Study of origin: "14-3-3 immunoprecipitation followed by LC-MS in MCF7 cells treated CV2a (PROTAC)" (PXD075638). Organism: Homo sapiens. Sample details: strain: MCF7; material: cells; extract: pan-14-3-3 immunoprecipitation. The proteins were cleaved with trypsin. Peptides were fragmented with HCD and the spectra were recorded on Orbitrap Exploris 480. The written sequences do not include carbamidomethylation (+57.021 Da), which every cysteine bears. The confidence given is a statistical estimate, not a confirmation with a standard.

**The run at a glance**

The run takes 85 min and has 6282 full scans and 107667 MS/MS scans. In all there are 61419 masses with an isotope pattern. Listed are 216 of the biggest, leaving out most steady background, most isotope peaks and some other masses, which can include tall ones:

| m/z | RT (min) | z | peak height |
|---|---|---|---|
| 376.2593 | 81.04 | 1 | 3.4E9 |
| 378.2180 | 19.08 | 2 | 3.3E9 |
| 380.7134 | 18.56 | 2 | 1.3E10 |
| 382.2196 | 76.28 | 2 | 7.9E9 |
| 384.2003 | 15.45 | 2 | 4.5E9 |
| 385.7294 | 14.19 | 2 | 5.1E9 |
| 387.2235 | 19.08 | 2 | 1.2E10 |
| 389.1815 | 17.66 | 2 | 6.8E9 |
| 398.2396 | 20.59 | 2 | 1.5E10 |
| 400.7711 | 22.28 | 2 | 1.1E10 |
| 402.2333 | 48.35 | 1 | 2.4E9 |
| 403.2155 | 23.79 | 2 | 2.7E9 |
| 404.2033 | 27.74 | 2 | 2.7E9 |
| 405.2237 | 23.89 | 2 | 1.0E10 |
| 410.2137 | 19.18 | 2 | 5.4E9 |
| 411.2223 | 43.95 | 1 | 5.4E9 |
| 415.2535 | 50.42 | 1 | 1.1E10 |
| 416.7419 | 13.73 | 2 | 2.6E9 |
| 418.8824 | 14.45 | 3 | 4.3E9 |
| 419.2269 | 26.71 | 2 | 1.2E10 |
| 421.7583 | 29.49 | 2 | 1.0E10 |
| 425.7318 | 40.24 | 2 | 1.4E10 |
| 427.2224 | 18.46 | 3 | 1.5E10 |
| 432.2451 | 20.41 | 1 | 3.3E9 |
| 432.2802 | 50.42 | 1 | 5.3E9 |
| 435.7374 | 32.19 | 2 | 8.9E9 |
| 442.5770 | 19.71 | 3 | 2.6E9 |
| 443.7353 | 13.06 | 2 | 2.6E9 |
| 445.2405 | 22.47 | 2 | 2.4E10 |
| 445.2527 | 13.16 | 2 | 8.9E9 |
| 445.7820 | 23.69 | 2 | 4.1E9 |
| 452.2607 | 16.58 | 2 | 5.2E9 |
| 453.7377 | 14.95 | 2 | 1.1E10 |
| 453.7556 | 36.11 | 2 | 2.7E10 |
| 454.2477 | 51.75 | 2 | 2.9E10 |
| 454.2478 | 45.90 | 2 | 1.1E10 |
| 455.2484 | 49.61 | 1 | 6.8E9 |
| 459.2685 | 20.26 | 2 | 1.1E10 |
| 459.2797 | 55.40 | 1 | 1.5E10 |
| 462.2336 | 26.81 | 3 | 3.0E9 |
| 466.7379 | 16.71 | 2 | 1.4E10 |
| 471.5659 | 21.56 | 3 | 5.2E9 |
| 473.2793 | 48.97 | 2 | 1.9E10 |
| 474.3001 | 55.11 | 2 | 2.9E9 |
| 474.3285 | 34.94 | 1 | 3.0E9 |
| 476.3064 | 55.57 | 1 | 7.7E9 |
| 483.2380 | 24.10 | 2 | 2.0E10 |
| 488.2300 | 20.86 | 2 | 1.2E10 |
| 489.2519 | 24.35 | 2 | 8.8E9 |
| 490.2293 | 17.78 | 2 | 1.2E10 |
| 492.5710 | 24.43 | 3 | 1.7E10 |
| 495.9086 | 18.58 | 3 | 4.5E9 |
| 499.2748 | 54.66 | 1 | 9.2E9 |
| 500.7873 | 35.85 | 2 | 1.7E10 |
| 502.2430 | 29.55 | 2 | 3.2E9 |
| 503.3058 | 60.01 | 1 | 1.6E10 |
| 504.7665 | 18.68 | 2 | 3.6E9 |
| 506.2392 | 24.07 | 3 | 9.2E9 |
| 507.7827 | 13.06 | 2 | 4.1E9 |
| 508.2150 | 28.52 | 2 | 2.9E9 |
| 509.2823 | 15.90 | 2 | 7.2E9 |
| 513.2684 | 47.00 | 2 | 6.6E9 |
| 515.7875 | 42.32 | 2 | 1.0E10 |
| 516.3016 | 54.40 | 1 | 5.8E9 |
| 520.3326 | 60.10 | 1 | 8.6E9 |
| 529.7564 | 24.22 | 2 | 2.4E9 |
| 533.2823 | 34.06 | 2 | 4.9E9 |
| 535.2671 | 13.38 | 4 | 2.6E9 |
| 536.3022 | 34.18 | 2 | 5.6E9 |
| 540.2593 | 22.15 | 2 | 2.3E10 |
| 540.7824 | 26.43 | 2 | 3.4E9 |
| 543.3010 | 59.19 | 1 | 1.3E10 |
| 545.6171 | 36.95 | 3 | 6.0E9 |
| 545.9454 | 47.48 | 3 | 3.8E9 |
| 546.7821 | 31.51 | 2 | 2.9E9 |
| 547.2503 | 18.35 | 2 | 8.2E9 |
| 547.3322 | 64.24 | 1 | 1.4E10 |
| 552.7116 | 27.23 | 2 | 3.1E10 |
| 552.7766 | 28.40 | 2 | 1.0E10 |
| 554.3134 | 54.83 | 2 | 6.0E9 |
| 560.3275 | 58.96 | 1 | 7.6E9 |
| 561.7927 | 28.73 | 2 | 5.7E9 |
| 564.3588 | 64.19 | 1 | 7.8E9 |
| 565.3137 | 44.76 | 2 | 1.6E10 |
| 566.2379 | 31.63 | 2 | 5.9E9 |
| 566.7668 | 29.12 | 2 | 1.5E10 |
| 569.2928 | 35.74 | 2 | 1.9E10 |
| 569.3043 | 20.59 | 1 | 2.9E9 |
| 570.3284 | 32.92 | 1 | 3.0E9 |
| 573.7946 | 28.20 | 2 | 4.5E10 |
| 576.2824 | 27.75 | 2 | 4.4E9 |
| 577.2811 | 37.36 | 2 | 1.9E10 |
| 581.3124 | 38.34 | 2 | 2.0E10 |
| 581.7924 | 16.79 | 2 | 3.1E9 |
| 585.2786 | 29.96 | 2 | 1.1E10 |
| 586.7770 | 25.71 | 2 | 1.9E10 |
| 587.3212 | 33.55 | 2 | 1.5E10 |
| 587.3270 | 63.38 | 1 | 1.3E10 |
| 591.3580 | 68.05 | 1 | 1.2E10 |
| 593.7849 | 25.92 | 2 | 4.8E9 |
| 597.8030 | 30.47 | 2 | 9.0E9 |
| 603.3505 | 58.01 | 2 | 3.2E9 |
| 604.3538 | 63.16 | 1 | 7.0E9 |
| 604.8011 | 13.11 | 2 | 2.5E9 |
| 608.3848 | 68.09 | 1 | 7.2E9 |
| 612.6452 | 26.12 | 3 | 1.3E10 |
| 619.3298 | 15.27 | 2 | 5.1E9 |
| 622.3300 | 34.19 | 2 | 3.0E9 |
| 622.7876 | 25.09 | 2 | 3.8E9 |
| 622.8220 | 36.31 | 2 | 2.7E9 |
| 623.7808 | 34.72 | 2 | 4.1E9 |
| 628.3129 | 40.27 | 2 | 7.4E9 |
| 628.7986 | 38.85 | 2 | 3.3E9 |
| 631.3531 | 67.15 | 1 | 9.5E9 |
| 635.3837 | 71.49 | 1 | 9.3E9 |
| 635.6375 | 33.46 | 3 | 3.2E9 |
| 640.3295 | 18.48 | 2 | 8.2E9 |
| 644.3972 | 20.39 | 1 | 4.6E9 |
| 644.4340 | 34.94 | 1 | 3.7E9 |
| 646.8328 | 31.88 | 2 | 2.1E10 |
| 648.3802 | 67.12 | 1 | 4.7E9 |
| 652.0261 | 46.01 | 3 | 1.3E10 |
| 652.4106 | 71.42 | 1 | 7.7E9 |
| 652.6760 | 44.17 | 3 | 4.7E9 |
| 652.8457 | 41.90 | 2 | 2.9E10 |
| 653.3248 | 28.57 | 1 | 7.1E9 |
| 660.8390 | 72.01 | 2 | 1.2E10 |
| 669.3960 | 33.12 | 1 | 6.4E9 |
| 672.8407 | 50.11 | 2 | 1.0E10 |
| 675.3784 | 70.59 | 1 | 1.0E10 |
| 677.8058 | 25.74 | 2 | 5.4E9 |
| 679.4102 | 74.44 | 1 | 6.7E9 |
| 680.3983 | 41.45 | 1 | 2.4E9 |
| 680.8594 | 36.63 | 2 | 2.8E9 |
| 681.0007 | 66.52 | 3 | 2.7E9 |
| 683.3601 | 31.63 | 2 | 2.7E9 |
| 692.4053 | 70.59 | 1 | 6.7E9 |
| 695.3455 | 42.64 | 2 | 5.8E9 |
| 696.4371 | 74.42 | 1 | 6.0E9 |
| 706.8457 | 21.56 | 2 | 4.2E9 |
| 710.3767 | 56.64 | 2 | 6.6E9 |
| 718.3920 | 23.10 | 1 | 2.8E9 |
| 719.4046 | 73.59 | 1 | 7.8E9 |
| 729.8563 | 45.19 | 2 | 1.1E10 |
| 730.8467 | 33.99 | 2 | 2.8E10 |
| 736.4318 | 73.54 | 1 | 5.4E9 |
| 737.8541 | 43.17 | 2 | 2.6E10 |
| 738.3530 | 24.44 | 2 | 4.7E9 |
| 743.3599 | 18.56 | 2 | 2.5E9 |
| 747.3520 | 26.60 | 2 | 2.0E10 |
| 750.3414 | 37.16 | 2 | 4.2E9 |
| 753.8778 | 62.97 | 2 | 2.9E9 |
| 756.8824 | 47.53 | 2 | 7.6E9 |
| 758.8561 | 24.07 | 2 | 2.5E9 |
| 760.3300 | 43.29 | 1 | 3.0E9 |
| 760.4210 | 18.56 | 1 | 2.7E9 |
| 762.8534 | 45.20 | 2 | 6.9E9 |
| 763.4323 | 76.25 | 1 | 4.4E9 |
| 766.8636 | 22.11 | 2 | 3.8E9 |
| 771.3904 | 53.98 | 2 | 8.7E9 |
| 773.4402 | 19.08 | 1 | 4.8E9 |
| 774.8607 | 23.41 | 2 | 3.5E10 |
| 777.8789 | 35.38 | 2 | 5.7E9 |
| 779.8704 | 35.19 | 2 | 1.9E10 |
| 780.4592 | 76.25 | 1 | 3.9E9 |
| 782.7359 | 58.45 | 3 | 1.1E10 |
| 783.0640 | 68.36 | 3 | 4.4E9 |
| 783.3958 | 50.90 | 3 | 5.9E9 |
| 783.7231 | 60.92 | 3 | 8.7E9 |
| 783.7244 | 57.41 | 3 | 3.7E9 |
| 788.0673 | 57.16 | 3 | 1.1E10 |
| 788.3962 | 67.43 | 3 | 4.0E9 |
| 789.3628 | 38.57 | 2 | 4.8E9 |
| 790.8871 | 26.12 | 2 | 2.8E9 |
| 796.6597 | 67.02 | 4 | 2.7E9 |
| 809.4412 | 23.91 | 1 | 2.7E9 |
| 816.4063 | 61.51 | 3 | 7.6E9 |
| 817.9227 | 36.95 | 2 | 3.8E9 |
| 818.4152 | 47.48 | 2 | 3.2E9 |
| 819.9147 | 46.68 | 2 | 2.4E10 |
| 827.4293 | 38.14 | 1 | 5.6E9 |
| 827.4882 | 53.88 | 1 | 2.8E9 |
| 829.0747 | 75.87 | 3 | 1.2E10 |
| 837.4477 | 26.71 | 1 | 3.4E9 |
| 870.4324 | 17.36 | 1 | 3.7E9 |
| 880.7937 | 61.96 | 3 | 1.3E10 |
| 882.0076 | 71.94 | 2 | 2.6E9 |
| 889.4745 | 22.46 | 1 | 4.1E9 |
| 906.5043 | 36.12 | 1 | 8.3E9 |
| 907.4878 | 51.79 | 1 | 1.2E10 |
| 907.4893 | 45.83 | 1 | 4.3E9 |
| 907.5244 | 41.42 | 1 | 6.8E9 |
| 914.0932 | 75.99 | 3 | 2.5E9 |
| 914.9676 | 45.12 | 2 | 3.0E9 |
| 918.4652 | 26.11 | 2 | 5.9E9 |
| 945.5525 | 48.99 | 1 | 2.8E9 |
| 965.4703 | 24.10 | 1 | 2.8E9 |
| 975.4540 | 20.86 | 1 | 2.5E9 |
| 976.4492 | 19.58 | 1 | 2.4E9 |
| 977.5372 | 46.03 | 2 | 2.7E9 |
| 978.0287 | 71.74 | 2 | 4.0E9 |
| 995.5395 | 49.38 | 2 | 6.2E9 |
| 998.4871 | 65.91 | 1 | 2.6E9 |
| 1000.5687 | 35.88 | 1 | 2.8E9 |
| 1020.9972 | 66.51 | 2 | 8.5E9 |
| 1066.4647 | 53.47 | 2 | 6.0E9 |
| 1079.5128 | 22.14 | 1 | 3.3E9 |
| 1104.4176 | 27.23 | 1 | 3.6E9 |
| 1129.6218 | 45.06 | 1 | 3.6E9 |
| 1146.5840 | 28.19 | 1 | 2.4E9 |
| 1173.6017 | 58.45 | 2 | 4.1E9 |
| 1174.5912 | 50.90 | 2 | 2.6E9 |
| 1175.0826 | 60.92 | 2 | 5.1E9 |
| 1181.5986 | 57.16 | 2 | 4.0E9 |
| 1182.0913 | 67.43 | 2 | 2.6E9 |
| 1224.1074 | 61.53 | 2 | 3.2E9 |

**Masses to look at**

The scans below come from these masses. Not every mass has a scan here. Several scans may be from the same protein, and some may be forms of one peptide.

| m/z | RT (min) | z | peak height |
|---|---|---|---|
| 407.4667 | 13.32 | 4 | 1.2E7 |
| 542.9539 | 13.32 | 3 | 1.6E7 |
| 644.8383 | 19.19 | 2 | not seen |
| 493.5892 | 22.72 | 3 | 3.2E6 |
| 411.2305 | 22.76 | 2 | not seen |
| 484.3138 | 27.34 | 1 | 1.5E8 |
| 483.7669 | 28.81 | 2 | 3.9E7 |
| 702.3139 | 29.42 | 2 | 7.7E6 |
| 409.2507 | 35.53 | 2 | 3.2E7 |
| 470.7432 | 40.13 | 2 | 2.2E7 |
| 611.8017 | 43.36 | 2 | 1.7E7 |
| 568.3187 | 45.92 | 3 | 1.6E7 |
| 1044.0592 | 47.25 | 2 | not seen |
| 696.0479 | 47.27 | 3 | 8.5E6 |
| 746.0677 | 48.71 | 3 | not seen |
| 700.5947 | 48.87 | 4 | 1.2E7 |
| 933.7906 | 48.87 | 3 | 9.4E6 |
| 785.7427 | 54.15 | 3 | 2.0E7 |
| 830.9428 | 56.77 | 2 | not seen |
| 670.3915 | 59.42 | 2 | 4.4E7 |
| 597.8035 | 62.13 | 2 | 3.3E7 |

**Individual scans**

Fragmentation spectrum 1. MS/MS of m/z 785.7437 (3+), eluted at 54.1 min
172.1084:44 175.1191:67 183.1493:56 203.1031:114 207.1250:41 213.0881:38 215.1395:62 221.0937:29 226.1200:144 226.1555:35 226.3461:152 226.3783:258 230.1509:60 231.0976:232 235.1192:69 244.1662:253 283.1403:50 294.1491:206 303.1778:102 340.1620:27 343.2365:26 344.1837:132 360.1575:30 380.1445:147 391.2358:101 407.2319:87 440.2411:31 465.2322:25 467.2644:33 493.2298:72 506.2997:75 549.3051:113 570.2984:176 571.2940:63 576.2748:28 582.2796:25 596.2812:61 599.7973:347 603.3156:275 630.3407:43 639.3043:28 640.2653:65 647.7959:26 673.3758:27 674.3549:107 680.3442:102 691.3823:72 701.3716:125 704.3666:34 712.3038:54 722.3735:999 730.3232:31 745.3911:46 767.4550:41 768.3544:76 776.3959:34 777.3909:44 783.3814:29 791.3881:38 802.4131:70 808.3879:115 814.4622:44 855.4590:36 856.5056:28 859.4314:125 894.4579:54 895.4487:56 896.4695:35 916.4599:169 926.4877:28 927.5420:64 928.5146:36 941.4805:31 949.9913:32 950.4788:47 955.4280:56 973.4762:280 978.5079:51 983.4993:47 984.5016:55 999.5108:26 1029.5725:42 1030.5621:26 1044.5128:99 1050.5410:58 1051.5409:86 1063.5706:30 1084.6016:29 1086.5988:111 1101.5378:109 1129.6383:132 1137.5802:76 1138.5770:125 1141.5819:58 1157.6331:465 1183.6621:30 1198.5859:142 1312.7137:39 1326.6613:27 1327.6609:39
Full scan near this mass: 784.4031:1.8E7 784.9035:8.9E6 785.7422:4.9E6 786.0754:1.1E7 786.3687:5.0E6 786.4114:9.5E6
Call: TELLPHPGALGAPGAGGGGAAPDFPK
Estimated probability: 0.99
Source protein: Protein capicua homolog (CIC, Q96RK0)
Fragment ions: 244.17 is y2 | 391.24 is y3 | 603.32 is y5 | 674.35 is y6 | 745.39 is y7 | 802.41 is y8 | 859.43 is y9 | 916.46 is y10 | 973.48 is y11 | 1044.51 is y12 | 1101.54 is y13 | 1198.59 is y14 | 599.80 is y14 2+ | 1326.66 is y16 | 949.99 is y22 2+ | 231.10 is b2 | 344.18 is b3 | 691.38 is b6 | 1029.57 is b10 | 1086.60 is b11 | 1157.63 is b12 | 226.16 is y2-H2O | 941.48 is y22-NH3 2+ | 213.09 is b2-H2O | 673.38 is b6-H2O | 203.10 is a2 | 1129.64 is a12 | 226.12 is internal PGA | 283.14 is internal GAPG | 340.16 is internal PGAGG | 360.16 is internal PDF | 467.26 is internal PGALGA | 1327.66 is y16 iso1

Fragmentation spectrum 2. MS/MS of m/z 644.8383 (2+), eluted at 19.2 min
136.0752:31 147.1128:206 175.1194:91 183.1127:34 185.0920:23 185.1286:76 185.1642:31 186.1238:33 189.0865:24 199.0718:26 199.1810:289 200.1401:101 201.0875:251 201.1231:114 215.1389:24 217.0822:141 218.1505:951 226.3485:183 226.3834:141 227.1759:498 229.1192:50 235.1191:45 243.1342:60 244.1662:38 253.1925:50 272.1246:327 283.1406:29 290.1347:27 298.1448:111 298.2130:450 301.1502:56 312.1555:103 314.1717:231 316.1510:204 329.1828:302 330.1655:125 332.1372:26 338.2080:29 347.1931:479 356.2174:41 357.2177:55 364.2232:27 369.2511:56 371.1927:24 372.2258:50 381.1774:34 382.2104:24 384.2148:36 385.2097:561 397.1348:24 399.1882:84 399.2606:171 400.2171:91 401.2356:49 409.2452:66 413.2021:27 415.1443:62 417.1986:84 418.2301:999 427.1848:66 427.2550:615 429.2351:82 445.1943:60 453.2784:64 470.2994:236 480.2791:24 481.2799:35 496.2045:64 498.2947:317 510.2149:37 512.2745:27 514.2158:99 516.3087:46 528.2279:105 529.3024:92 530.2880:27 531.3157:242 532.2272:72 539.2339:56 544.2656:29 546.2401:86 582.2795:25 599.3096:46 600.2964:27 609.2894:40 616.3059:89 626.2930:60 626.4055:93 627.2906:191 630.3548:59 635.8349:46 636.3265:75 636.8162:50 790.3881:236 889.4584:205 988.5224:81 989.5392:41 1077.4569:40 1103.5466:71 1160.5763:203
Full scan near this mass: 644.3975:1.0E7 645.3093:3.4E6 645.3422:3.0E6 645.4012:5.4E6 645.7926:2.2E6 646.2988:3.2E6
Call: KGDVVCTPSGIR
Estimated probability: 0.90
Source protein: Protein capicua homolog (CIC, Q96RK0)
Fragment ions: 175.12 is y1 | 529.30 is y5 | 630.35 is y6 | 790.39 is y7 | 889.46 is y8 | 988.52 is y9 | 1103.55 is y10 | 1160.58 is y11 | 186.12 is b2 | 301.15 is b3 | 400.22 is b4 | 330.17 is b6 2+ | 512.27 is y5-NH3 | 283.14 is b3-H2O | 382.21 is b4-H2O | 481.28 is b5-H2O | 372.23 is a4 | 635.83 is parent-H2O 2+ | 636.33 is parent-NH3 2+

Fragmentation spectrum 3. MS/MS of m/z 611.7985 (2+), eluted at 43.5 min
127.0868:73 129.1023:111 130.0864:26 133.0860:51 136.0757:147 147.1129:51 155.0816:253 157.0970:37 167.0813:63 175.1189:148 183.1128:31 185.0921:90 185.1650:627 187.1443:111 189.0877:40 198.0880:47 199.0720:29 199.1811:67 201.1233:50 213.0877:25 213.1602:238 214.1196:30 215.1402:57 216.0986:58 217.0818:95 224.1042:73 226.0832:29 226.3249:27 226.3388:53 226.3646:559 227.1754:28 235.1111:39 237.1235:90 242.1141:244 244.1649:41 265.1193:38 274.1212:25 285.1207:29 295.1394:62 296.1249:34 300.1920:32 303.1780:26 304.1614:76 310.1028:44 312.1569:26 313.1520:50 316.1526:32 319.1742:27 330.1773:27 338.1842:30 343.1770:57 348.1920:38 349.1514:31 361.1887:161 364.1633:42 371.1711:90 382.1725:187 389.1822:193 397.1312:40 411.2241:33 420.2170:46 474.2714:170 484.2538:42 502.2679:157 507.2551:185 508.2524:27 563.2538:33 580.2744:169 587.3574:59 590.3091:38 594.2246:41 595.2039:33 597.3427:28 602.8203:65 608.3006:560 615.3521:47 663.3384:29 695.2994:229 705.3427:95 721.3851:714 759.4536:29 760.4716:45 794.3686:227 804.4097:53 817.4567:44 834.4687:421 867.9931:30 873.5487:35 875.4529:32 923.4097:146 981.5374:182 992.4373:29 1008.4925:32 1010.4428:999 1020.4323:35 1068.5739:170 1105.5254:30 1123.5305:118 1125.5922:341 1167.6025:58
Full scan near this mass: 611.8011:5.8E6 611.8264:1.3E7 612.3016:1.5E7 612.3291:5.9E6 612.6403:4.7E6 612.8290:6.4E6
Call: VLSEVDFEER
Estimated probability: 0.90
Source protein: Protein capicua homolog (CIC, Q96RK0)
Fragment ions: 175.12 is y1 | 304.16 is y2 | 580.27 is y4 | 695.30 is y5 | 794.37 is y6 | 923.41 is y7 | 1010.44 is y8 | 1123.53 is y9 | 213.16 is b2 | 300.19 is b3 | 992.44 is y8-H2O | 1105.53 is y9-H2O | 411.22 is b4-H2O | 185.17 is a2 | 316.15 is internal SEV

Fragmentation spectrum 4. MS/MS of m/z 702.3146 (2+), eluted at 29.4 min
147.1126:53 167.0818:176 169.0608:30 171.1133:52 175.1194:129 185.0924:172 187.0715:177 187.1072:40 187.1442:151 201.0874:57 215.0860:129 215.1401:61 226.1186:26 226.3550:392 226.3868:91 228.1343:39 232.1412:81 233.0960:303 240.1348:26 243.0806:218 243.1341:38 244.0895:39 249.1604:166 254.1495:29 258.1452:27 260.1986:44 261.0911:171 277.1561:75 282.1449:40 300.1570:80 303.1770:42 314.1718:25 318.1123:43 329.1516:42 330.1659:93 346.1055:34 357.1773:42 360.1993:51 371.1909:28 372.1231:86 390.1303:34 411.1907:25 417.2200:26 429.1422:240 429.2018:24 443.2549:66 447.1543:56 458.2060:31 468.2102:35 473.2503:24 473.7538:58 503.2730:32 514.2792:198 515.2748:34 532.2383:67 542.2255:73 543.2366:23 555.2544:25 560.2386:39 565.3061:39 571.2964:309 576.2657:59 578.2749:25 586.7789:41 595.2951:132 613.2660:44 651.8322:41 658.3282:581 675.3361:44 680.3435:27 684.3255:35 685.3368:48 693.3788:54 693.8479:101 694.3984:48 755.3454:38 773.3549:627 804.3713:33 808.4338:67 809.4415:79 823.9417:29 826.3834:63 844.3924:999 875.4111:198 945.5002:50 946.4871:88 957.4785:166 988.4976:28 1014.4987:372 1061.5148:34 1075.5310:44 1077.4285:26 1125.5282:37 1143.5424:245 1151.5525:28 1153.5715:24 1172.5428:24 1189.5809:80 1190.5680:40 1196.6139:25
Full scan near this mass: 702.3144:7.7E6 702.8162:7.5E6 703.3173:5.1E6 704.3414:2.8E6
Call: EMEGLADSGPGGAGR
Estimated probability: 0.99
Source protein: Protein capicua homolog (CIC, Q96RK0)
Fragment ions: 175.12 is y1 | 232.14 is y2 | 303.18 is y3 | 360.20 is y4 | 417.22 is y5 | 514.28 is y6 | 571.30 is y7 | 658.33 is y8 | 773.35 is y9 | 844.39 is y10 | 957.48 is y11 | 1014.50 is y12 | 1143.54 is y13 | 261.09 is b2 | 390.13 is b3 | 447.15 is b4 | 560.24 is b5 | 755.35 is y9-H2O | 826.38 is y10-H2O | 1125.53 is y13-H2O | 243.08 is b2-H2O | 372.12 is b3-H2O | 429.14 is b4-H2O | 542.23 is b5-H2O | 613.27 is b6-H2O | 233.10 is a2 | 169.06 is internal EG-H2O | 171.11 is internal GL | 187.07 is internal EG | 282.14 is internal EGL-H2O | 300.16 is internal EGL | 318.11 is internal MEG | 357.18 is internal GLAD | 371.19 is internal EGLA

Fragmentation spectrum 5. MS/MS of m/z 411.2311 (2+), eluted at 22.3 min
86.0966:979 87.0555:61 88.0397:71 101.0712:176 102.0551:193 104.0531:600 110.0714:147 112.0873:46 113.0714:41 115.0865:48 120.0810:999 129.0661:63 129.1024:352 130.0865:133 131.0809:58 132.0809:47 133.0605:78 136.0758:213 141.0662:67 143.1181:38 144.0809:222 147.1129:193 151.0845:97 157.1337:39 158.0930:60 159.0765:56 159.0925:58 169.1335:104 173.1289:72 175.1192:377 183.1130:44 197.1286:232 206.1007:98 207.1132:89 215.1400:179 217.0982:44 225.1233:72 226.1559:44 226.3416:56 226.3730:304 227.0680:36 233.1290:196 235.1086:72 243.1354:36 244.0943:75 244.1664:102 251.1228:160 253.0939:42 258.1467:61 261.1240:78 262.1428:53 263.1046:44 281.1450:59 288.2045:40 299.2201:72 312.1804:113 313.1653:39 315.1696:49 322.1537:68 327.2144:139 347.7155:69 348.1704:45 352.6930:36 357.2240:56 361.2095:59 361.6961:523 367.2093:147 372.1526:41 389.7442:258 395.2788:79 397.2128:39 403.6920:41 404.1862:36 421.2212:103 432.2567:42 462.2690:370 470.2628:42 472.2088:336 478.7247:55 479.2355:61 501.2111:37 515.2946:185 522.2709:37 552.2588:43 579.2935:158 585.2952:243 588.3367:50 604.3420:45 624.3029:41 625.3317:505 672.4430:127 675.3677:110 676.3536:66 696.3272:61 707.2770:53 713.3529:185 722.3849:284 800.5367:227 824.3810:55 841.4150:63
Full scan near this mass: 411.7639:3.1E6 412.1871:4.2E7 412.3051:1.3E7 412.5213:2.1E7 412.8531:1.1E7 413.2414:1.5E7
Call: VPYSSLR
Estimated probability: 0.98
Source protein: Protein capicua homolog (CIC, Q96RK0)
Fragment ions: 175.12 is y1 | 288.20 is y2 | 462.27 is y4 | 625.33 is y5 | 722.38 is y6 | 361.70 is y6 2+ | 197.13 is b2 | 158.09 is y1-NH3 | 357.22 is y3-H2O | 352.69 is y6-H2O 2+ | 169.13 is a2 | 86.10 is L/I immonium | 112.09 is R-NH3 immonium | 136.08 is Y immonium
Apparently also in the isolation window: MFDQQICHR (3+), giving 312.18 is y2 | 472.21 is y3 | 585.30 is y4 | 713.35 is y5 | 841.42 is y6

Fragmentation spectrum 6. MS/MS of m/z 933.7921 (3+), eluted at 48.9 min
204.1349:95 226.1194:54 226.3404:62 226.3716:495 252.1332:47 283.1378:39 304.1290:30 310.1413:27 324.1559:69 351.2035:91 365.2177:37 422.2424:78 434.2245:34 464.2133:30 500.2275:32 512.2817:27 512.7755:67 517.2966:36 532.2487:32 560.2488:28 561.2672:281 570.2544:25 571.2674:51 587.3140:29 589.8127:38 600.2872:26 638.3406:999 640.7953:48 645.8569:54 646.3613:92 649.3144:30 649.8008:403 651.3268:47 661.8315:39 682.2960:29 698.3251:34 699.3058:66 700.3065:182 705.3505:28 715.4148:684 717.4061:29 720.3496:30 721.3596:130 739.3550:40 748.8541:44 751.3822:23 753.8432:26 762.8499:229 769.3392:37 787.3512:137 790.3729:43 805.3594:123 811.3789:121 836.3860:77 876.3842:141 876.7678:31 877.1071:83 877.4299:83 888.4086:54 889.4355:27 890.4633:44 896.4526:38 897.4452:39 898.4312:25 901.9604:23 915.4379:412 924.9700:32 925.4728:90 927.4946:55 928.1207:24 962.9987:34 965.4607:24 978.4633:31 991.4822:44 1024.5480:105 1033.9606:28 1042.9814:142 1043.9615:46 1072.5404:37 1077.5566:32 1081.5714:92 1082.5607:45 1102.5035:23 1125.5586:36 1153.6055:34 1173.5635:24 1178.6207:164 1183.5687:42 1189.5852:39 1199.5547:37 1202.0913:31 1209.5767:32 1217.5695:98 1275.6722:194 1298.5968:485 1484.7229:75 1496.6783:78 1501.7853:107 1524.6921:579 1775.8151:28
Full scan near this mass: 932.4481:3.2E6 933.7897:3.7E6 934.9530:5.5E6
Call: SSFTHCRPPLDPEPPGPPDPPVAFGK
Estimated probability: 0.99
Source protein: Protein capicua homolog (CIC, Q96RK0)
Fragment ions: 204.13 is y2 | 351.20 is y3 | 422.24 is y4 | 715.41 is y7 | 927.49 is y9 | 1024.55 is y10 | 512.78 is y10 2+ | 1081.57 is y11 | 1178.62 is y12 | 589.81 is y12 2+ | 1275.67 is y13 | 638.34 is y13 2+ | 1501.79 is y15 | 751.38 is y15 2+ | 560.25 is b5 | 876.38 is b7 | 1183.57 is b10 | 1298.60 is b11 | 649.80 is b11 2+ | 698.33 is b12 2+ | 1524.69 is b13 | 762.85 is b13 2+ | 811.38 is b14 2+ | 1775.82 is b16 | 888.41 is b16 2+ | 1042.98 is b19 2+ | 304.13 is b3-H2O | 640.80 is b11-H2O 2+ | 753.84 is b13-H2O 2+ | 532.25 is a5 | 928.12 is parent-NH3 3+ | 252.13 is internal PPG | 310.14 is internal PPD | 324.16 is internal PEP | 365.22 is internal PPVA | 464.21 is internal PGPPD | 561.27 is internal PPGPPD

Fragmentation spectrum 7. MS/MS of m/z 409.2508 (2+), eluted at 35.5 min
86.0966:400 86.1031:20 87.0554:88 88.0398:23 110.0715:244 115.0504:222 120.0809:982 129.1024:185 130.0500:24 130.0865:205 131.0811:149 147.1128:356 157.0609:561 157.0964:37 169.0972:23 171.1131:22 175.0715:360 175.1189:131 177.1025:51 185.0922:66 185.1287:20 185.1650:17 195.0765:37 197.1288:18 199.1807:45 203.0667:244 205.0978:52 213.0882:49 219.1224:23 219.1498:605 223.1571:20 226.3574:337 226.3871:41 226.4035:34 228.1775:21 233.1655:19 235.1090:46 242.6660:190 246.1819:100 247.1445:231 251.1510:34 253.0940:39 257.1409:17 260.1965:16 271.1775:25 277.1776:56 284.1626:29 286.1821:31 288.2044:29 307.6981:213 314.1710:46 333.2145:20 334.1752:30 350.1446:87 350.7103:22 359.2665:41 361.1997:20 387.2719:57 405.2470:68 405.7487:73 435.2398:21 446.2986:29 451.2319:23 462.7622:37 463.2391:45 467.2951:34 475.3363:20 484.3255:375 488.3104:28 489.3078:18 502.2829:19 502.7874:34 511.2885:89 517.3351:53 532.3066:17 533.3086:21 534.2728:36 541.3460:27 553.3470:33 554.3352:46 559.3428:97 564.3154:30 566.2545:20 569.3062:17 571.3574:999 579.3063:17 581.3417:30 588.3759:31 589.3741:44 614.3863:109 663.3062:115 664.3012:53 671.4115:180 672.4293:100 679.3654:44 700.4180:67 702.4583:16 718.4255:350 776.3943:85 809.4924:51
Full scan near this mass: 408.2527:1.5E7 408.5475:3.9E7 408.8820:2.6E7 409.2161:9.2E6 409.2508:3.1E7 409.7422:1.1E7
Call: VFSPVIR
Estimated probability: 0.99
Source protein: Protein capicua homolog (CIC, Q96RK0)
Fragment ions: 175.12 is y1 | 288.20 is y2 | 387.27 is y3 | 484.33 is y4 | 242.67 is y4 2+ | 571.36 is y5 | 286.18 is y5 2+ | 718.43 is y6 | 247.14 is b2 | 334.18 is b3 | 271.18 is y2-NH3 | 467.30 is y4-NH3 | 553.35 is y5-H2O | 554.34 is y5-NH3 | 277.18 is y5-H2O 2+ | 700.42 is y6-H2O | 350.71 is y6-H2O 2+ | 219.15 is a2 | 157.10 is internal SP-CO | 185.09 is internal SP | 197.13 is internal PV | 235.11 is internal FS | 284.16 is internal SPV | 86.10 is L/I immonium | 120.08 is F immonium
Apparently also in the isolation window: SDPDHLAELVK (3+), giving 147.11 is y1 | 203.07 is b2 | 246.18 is y2 | 359.27 is y3 | 488.31 is y4 | 559.34 is y5 | 672.43 is y6 | 809.49 is y7

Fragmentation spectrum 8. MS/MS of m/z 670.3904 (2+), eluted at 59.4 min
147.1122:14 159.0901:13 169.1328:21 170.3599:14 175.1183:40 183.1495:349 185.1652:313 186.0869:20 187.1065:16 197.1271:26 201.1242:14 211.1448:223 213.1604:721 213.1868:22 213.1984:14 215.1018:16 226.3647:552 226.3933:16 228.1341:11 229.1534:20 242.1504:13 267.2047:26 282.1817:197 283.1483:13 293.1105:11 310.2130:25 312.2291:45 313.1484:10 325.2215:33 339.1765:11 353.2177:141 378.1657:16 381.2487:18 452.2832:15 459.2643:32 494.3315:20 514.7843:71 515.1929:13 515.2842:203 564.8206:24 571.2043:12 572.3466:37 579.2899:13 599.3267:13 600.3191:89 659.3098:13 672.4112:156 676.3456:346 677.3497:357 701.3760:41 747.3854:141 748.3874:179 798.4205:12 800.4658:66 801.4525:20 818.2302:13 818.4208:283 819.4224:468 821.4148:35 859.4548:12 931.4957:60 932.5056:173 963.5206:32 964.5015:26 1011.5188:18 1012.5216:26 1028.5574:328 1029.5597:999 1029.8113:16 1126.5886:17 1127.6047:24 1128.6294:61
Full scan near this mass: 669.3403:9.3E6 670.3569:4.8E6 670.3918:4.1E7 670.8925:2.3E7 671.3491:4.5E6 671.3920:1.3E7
Call: VLVPLAAPSMSVR
Estimated probability: 0.99
Source protein: Protein capicua homolog (CIC, Q96RK0)
Fragment ions: 175.12 is y1 | 579.29 is y5 | 676.35 is y6 | 747.39 is y7 | 818.42 is y8 | 931.50 is y9 | 1028.56 is y10 | 514.78 is y10 2+ | 1127.60 is y11 | 213.16 is b2 | 312.23 is b3 | 659.31 is y6-NH3 | 1011.52 is y10-NH3 | 185.17 is a2 | 282.18 is internal PLA | 310.21 is internal LVP | 353.22 is internal PLAA | 381.25 is internal VPLA
Apparently also in the isolation window: VDYYEVLGVQR (2+), giving 215.10 is b2 | 378.17 is b3 | 800.47 is y7 | 963.52 is y8 | 1126.59 is y9

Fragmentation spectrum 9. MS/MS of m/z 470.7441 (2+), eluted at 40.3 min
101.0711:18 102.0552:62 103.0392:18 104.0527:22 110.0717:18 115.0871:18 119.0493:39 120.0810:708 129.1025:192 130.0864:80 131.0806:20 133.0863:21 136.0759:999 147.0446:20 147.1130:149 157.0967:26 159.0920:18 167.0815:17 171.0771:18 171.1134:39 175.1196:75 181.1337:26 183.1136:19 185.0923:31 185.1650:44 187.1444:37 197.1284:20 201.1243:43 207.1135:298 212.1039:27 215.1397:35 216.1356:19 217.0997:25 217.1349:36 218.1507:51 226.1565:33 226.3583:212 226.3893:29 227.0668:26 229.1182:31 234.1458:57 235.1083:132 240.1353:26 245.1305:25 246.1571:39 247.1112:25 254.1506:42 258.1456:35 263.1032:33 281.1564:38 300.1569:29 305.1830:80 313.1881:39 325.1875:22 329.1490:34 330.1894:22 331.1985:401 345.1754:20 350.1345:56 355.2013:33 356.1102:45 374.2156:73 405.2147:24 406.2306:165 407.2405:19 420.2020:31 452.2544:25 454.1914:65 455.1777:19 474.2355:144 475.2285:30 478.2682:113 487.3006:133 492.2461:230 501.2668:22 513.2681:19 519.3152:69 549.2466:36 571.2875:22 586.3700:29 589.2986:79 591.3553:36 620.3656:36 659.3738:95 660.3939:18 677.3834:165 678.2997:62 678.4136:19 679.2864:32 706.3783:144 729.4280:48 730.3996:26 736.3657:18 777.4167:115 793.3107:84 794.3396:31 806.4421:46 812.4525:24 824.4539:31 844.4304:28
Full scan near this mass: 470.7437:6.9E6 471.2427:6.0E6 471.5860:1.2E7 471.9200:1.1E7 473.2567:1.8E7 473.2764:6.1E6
Call: YADIFPSK
Estimated probability: 0.99
Source protein: Protein capicua homolog (CIC, Q96RK0)
Fragment ions: 147.11 is y1 | 234.15 is y2 | 331.20 is y3 | 478.27 is y4 | 591.36 is y5 | 706.38 is y6 | 777.42 is y7 | 235.11 is b2 | 350.13 is b3 | 129.10 is y1-H2O | 130.09 is y1-NH3 | 216.14 is y2-H2O | 313.19 is y3-H2O | 217.10 is b2-H2O | 207.11 is a2 | 157.10 is internal PS-CO | 167.08 is internal PS-H2O | 185.09 is internal PS | 201.12 is internal DI-CO | 217.13 is internal FP-CO | 229.12 is internal DI | 245.13 is internal FP | 300.16 is internal ADI | 120.08 is F immonium | 136.08 is Y immonium

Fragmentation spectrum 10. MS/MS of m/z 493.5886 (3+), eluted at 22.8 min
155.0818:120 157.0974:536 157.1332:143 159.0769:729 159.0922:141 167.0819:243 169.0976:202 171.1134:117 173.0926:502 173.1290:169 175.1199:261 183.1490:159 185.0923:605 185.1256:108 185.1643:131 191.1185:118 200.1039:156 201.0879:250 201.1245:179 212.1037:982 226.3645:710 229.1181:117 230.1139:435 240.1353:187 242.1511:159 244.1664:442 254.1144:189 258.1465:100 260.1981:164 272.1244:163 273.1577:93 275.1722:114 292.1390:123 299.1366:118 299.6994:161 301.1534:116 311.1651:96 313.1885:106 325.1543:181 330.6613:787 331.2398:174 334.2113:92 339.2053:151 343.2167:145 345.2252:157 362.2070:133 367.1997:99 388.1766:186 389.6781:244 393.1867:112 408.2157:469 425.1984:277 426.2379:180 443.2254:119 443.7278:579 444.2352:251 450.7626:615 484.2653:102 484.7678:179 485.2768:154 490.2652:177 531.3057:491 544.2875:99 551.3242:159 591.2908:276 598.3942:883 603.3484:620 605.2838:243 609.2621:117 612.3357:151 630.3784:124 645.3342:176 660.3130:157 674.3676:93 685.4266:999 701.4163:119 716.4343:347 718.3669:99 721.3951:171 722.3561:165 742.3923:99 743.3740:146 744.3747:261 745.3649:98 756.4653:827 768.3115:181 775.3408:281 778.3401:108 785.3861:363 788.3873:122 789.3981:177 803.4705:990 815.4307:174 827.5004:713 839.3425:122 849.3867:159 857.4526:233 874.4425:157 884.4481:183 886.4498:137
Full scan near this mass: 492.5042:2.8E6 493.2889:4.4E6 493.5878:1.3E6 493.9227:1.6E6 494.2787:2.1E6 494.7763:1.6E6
Call: HREPEEAVWVAR
Estimated probability: 0.75
Source protein: Protein capicua homolog (CIC, Q96RK0), if the peptide is right
Fragment ions: 175.12 is y1 | 345.23 is y3 | 531.31 is y4 | 630.38 is y5 | 701.42 is y6 | 325.15 is b5 2+ | 778.34 is b6 | 389.68 is b6 2+ | 849.39 is b7 | 425.20 is b7 2+ | 159.09 is W immonium

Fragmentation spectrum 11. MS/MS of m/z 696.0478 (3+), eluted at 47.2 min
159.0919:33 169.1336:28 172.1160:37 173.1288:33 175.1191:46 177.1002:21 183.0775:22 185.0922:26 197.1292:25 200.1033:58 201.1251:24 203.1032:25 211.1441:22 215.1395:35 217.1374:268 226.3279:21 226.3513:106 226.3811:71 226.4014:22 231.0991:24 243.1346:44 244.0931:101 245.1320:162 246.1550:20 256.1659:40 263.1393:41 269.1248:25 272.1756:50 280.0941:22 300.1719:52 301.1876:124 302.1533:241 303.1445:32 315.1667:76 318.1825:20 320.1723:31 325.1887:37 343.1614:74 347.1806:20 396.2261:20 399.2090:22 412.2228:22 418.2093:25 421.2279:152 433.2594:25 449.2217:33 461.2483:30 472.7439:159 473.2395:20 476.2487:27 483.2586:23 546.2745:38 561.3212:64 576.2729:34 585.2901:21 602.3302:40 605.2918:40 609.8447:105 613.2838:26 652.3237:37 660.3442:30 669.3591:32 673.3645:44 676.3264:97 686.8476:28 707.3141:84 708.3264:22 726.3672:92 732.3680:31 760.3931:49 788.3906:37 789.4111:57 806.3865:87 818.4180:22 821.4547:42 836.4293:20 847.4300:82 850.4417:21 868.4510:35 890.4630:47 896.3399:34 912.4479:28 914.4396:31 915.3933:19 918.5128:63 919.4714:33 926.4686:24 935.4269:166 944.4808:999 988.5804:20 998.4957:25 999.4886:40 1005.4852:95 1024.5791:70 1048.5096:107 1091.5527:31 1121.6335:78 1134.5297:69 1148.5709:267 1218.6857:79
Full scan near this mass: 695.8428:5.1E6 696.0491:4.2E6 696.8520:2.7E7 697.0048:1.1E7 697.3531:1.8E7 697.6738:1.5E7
Call: AQSVSPVQAPPPGGSAQLLPGK
Estimated probability: 0.90
Source protein: Protein capicua homolog (CIC, Q96RK0)
Fragment ions: 301.19 is y3 | 1024.58 is y11 | 1121.63 is y12 | 561.32 is y12 2+ | 1218.69 is y13 | 609.84 is y13 2+ | 200.10 is b2 | 473.24 is b5 | 669.36 is b7 | 868.45 is b9 | 183.08 is b2-NH3 | 269.12 is b3-H2O | 850.44 is b9-H2O
Apparently also in the isolation window: AALEDTLAETEAR (2+), giving 175.12 is y1 | 246.16 is y2 | 256.17 is b3 | 476.25 is y4 | 605.29 is y5 | 676.33 is y6 | 789.41 is y7 | 890.46 is y8 | 1005.49 is y9 | 1134.53 is y10

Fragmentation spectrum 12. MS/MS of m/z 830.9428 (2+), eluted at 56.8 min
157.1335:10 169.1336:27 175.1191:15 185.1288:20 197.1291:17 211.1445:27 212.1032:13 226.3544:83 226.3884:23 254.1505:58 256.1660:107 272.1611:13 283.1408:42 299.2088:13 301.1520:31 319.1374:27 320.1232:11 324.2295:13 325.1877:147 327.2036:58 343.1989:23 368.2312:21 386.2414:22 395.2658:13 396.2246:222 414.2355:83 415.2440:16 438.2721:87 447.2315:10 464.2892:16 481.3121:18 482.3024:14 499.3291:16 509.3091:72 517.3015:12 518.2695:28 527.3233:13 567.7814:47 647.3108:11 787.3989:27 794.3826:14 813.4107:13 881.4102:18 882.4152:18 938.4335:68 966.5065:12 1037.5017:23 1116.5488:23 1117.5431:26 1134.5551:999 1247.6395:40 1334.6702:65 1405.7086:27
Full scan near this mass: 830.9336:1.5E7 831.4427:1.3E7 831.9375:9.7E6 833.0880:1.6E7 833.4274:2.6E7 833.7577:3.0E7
Call: AAIASIPVGSFEAGASGR
Estimated probability: 0.90
Source protein: Protein capicua homolog (CIC, Q96RK0)
Fragment ions: 175.12 is y1 | 447.23 is y5 | 518.27 is y6 | 647.31 is y7 | 794.38 is y8 | 881.41 is y9 | 938.43 is y10 | 1037.50 is y11 | 1134.56 is y12 | 567.78 is y12 2+ | 1247.64 is y13 | 1334.67 is y14 | 1405.71 is y15 | 256.17 is b3 | 327.20 is b4 | 414.24 is b5 | 527.32 is b6 | 1116.55 is y12-H2O | 396.22 is b5-H2O | 509.31 is b6-H2O | 299.21 is a4 | 386.24 is a5 | 157.13 is internal AI-CO | 169.13 is internal PV-CO | 185.13 is internal AI | 197.13 is internal PV | 211.14 is internal IP | 254.15 is internal PVG | 272.16 is internal IAS | 343.20 is internal AIAS | 882.42 is y9 iso1 | 1117.54 is y12-H2O iso1

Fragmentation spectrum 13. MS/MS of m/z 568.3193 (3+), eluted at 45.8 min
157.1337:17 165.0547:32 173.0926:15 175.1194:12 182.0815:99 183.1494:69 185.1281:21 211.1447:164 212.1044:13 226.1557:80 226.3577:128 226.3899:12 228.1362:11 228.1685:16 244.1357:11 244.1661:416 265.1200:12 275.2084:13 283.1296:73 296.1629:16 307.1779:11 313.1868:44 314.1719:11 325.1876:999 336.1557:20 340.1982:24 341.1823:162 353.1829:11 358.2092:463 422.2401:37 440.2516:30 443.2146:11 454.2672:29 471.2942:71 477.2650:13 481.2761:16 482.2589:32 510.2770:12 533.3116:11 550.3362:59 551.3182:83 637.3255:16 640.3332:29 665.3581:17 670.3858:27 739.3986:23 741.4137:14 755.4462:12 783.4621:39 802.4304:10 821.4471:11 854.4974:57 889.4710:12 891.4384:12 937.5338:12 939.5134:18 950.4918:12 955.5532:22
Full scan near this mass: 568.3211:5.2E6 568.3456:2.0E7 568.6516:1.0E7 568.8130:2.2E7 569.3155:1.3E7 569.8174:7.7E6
Call: VPGGSPLGVSLVYSDKK
Estimated probability: 0.90
Source protein: Protein capicua homolog (CIC, Q96RK0)
Fragment ions: 275.21 is y2 | 477.27 is y4 | 640.33 is y5 | 739.40 is y6 | 939.51 is y8 | 802.43 is y16 2+ | 665.36 is b8 | 226.16 is a3

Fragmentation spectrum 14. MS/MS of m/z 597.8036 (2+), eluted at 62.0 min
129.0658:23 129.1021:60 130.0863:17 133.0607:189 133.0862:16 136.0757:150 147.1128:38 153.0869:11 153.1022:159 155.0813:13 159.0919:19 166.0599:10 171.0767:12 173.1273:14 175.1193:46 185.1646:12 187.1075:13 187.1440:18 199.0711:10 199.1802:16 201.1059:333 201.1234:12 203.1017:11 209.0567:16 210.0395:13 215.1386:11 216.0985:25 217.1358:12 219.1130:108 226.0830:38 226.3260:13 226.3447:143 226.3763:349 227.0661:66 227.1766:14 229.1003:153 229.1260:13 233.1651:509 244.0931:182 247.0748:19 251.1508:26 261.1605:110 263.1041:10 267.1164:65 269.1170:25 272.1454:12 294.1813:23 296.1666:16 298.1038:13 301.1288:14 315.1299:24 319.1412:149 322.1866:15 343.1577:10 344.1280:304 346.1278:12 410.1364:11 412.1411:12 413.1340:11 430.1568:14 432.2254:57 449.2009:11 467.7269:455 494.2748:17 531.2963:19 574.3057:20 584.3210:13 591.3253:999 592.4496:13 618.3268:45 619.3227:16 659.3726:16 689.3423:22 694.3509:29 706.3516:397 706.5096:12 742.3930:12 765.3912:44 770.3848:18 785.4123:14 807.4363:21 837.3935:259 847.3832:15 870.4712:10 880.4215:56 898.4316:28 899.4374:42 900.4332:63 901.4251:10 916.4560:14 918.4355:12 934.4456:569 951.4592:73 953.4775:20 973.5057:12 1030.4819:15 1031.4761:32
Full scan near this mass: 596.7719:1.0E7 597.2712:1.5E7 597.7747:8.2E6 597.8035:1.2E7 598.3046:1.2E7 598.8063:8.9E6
Call: FLPMDPATFR
Estimated probability: 0.99
Source protein: Protein capicua homolog (CIC, Q96RK0)
Fragment ions: 175.12 is y1 | 322.19 is y2 | 494.27 is y4 | 591.33 is y5 | 296.17 is y5 2+ | 706.35 is y6 | 837.39 is y7 | 934.45 is y8 | 467.73 is y8 2+ | 261.16 is b2 | 233.17 is a2 | 201.11 is internal PM-CO | 229.10 is internal PM | 247.07 is internal MD | 344.13 is internal PMD

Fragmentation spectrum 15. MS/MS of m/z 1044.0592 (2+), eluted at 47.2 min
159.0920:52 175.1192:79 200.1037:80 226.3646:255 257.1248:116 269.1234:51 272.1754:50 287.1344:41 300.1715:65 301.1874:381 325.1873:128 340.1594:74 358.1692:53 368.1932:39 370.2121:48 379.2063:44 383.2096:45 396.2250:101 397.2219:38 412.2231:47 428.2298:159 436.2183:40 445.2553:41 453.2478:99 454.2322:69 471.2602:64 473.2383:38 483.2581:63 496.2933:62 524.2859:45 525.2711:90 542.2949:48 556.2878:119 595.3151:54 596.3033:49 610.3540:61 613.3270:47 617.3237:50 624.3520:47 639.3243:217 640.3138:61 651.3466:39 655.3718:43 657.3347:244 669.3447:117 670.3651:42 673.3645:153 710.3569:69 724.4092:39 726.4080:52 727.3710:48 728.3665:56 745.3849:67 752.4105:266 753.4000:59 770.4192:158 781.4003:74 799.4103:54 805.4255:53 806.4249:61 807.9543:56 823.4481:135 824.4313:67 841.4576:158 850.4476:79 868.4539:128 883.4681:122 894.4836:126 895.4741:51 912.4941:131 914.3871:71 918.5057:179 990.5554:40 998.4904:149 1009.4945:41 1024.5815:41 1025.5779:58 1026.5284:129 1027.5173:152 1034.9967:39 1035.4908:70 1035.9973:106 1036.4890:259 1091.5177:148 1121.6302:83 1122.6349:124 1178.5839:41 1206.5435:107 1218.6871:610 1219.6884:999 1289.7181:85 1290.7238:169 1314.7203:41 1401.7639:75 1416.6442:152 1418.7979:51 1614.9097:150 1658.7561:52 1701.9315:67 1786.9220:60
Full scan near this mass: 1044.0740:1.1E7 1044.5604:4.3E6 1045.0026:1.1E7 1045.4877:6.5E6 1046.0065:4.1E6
Relative to scan 11, this peptide measures about 0.98 Da heavier. The peaks in common include scan 11's b2, b5, b7, b9 and y3. Moved by the same mass: scan 11's y11 to 1025.58, y12 to 1122.63, y13 to 1219.69.
Call: AQSVSPVQAPPPGGSAQ[Deamidated]LLPGK
Estimated probability: 0.80
Source protein: Protein capicua homolog (CIC, Q96RK0), if the peptide is right
Fragment ions: 301.19 is y3 | 1025.58 is y11 | 1122.63 is y12 | 1219.69 is y13 | 610.35 is y13 2+ | 1290.72 is y14 | 1418.80 is y15 | 1614.91 is y17 | 807.95 is y17 2+ | 1701.93 is y18 | 200.10 is b2 | 287.13 is b3 | 473.24 is b5 | 669.34 is b7 | 868.45 is b9 | 1786.92 is b19 | 1401.76 is y15-NH3 | 269.12 is b3-H2O | 368.19 is b4-H2O | 651.35 is b7-H2O | 850.45 is b9-H2O | 325.19 is internal PVQ | 396.23 is internal PVQA | 412.22 is internal SPVQ

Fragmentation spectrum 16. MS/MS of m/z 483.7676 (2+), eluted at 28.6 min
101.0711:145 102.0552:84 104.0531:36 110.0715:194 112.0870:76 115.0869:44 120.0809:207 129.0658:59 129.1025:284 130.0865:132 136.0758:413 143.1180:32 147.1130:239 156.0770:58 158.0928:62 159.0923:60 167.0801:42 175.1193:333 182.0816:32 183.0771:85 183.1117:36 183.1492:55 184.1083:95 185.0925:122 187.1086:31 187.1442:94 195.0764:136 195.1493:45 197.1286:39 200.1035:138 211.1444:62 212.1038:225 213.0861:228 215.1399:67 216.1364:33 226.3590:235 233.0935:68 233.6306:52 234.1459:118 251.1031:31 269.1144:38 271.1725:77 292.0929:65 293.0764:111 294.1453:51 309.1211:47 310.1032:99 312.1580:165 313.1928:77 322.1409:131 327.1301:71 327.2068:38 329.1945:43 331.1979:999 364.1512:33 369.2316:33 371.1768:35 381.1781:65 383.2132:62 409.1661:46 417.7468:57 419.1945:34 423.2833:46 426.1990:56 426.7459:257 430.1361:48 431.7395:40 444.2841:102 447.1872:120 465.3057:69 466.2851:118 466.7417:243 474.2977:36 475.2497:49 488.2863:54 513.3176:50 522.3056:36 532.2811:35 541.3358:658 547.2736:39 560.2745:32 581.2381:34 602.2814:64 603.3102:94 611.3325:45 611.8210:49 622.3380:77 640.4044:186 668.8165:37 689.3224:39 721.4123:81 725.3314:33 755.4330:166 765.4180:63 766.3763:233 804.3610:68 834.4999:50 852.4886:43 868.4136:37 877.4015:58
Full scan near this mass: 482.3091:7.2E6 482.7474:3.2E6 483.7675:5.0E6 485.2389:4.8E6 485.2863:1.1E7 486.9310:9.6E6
Call: NPDVPLPSK
Estimated probability: 0.99
Source protein: Protein capicua homolog (CIC, Q96RK0)
Fragment ions: 147.11 is y1 | 234.15 is y2 | 331.20 is y3 | 444.28 is y4 | 541.34 is y5 | 271.17 is y5 2+ | 640.40 is y6 | 755.43 is y7 | 852.49 is y8 | 426.75 is y8 2+ | 212.10 is b2 | 327.13 is b3 | 426.20 is b4 | 129.10 is y1-H2O | 130.09 is y1-NH3 | 216.14 is y2-H2O | 195.08 is b2-NH3 | 309.12 is b3-H2O | 310.10 is b3-NH3 | 184.11 is a2 | 475.25 is parent-NH3 2+ | 312.16 is internal PDV

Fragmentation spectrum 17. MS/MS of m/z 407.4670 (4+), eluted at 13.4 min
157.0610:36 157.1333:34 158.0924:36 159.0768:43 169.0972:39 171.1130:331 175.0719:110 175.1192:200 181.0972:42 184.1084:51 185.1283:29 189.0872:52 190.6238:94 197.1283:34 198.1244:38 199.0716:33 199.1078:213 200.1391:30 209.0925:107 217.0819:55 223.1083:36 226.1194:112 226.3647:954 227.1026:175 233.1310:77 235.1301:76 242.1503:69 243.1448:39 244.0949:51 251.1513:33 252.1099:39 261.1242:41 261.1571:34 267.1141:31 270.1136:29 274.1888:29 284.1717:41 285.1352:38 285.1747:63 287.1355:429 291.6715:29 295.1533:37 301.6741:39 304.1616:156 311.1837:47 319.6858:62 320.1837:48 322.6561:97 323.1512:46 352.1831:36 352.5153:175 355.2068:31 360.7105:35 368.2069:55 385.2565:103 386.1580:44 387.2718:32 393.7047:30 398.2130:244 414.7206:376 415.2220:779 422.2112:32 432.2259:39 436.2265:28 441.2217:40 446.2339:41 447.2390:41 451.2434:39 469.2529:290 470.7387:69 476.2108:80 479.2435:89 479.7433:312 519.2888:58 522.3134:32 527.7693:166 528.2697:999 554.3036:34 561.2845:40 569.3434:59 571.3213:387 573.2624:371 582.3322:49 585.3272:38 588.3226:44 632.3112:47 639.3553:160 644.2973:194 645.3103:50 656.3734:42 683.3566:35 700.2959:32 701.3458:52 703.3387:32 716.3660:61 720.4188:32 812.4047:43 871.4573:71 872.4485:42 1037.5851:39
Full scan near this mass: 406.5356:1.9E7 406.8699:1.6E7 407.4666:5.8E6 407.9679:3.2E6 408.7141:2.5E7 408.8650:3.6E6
Call: SSSEAKPTSLGLAGGHK
Estimated probability: 0.90
Source protein: Protein capicua homolog (CIC, Q96RK0)
Fragment ions: 284.17 is y2 | 398.21 is y4 | 469.25 is y5 | 235.13 is y5 2+ | 582.33 is y6 | 291.67 is y6 2+ | 639.36 is y7 | 320.18 is y7 2+ | 1037.59 is y11 | 519.29 is y11 2+ | 175.07 is b2 | 368.21 is y8-NH3 2+ | 157.06 is b2-H2O | 244.09 is b3-H2O | 573.26 is b6-NH3

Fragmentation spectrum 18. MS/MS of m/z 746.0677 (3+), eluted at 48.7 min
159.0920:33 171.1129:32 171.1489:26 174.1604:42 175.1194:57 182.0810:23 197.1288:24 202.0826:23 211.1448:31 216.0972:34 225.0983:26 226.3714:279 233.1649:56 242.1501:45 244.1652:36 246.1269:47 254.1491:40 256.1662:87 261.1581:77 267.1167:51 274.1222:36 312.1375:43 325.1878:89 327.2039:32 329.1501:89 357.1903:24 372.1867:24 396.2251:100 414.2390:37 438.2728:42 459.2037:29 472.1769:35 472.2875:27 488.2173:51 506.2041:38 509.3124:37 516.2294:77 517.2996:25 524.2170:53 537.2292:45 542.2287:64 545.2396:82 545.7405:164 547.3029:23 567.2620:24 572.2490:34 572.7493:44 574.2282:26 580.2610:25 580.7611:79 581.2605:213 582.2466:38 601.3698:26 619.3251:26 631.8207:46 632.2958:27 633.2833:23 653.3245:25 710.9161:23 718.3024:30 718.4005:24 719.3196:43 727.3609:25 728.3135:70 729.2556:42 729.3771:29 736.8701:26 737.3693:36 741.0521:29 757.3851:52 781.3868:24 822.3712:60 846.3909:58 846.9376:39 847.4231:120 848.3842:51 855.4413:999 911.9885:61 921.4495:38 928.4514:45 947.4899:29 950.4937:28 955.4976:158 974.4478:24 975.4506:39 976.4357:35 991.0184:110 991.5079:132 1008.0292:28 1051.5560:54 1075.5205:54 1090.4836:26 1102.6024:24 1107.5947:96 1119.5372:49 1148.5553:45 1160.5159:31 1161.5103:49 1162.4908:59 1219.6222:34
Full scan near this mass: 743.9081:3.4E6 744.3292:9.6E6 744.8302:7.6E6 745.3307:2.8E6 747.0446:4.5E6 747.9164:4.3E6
Against scan 12, this peptide measures about 575.31 Da heavier. Shared peaks include that scan's b3, b4, b5 and y1. Moved by the same mass, divided by the ion's charge: that scan's y12 2+ to 855.44 (y18 2+ here).
Call: AAIASIPVGSFEAGASGRPGPAPR
Estimated probability: 0.90
Source protein: Protein capicua homolog (CIC, Q96RK0)
Fragment ions: 175.12 is y1 | 547.30 is y12 2+ | 757.39 is y16 2+ | 855.44 is y18 2+ | 911.99 is y19 2+ | 955.50 is y20 2+ | 991.02 is y21 2+ | 256.17 is b3 | 327.20 is b4 | 414.24 is b5 | 947.49 is b21 2+ | 846.94 is y18-NH3 2+ | 396.23 is b5-H2O | 509.31 is b6-H2O | 216.10 is internal GAS | 254.15 is internal PVG

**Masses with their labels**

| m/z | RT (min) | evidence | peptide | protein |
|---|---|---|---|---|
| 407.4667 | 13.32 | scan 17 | SSSEAKPTSLGLAGGHK | CIC |
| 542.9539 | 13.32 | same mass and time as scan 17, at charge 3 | SSSEAKPTSLGLAGGHK | CIC |
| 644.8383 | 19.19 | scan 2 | KGDVVCTPSGIR | CIC |
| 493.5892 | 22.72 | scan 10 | HREPEEAVWVAR (uncertain) | CIC, if the peptide is right |
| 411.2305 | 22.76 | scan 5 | VPYSSLR | CIC |
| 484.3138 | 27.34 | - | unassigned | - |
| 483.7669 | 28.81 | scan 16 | NPDVPLPSK | CIC |
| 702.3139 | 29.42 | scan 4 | EMEGLADSGPGGAGR | CIC |
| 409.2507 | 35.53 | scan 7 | VFSPVIR | CIC |
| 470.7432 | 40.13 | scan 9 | YADIFPSK | CIC |
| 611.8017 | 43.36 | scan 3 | VLSEVDFEER | CIC |
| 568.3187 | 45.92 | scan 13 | VPGGSPLGVSLVYSDKK | CIC |
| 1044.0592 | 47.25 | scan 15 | AQSVSPVQAPPPGGSAQ[Deamidated]LLPGK (uncertain) | CIC, if the peptide is right |
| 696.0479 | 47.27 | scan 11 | AQSVSPVQAPPPGGSAQLLPGK | CIC |
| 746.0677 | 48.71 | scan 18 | AAIASIPVGSFEAGASGRPGPAPR | CIC |
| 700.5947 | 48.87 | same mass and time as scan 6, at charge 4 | SSFTHCRPPLDPEPPGPPDPPVAFGK | CIC |
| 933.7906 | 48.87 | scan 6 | SSFTHCRPPLDPEPPGPPDPPVAFGK | CIC |
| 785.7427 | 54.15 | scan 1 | TELLPHPGALGAPGAGGGGAAPDFPK | CIC |
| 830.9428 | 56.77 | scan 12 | AAIASIPVGSFEAGASGR | CIC |
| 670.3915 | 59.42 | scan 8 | VLVPLAAPSMSVR | CIC |
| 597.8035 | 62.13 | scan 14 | FLPMDPATFR | CIC |

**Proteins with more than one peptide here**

- Scans 1, 2, 3, 4, 5, 6, 7, 8, 9, 11, 12, 13, 14, 16, 17 and 18: 16 peptides of Protein capicua homolog (CIC, Q96RK0). These scans cover residues 483-494, 531-545, 716-741, 815-823, 1186-1202, 1403-1435, 1499-1508, 1626-1642, 1809-1843, 2091-2114, 2258-2267, 2367-2373 and 2406-2413 of its 2517 residues. Scans 10 and 15 may belong here too.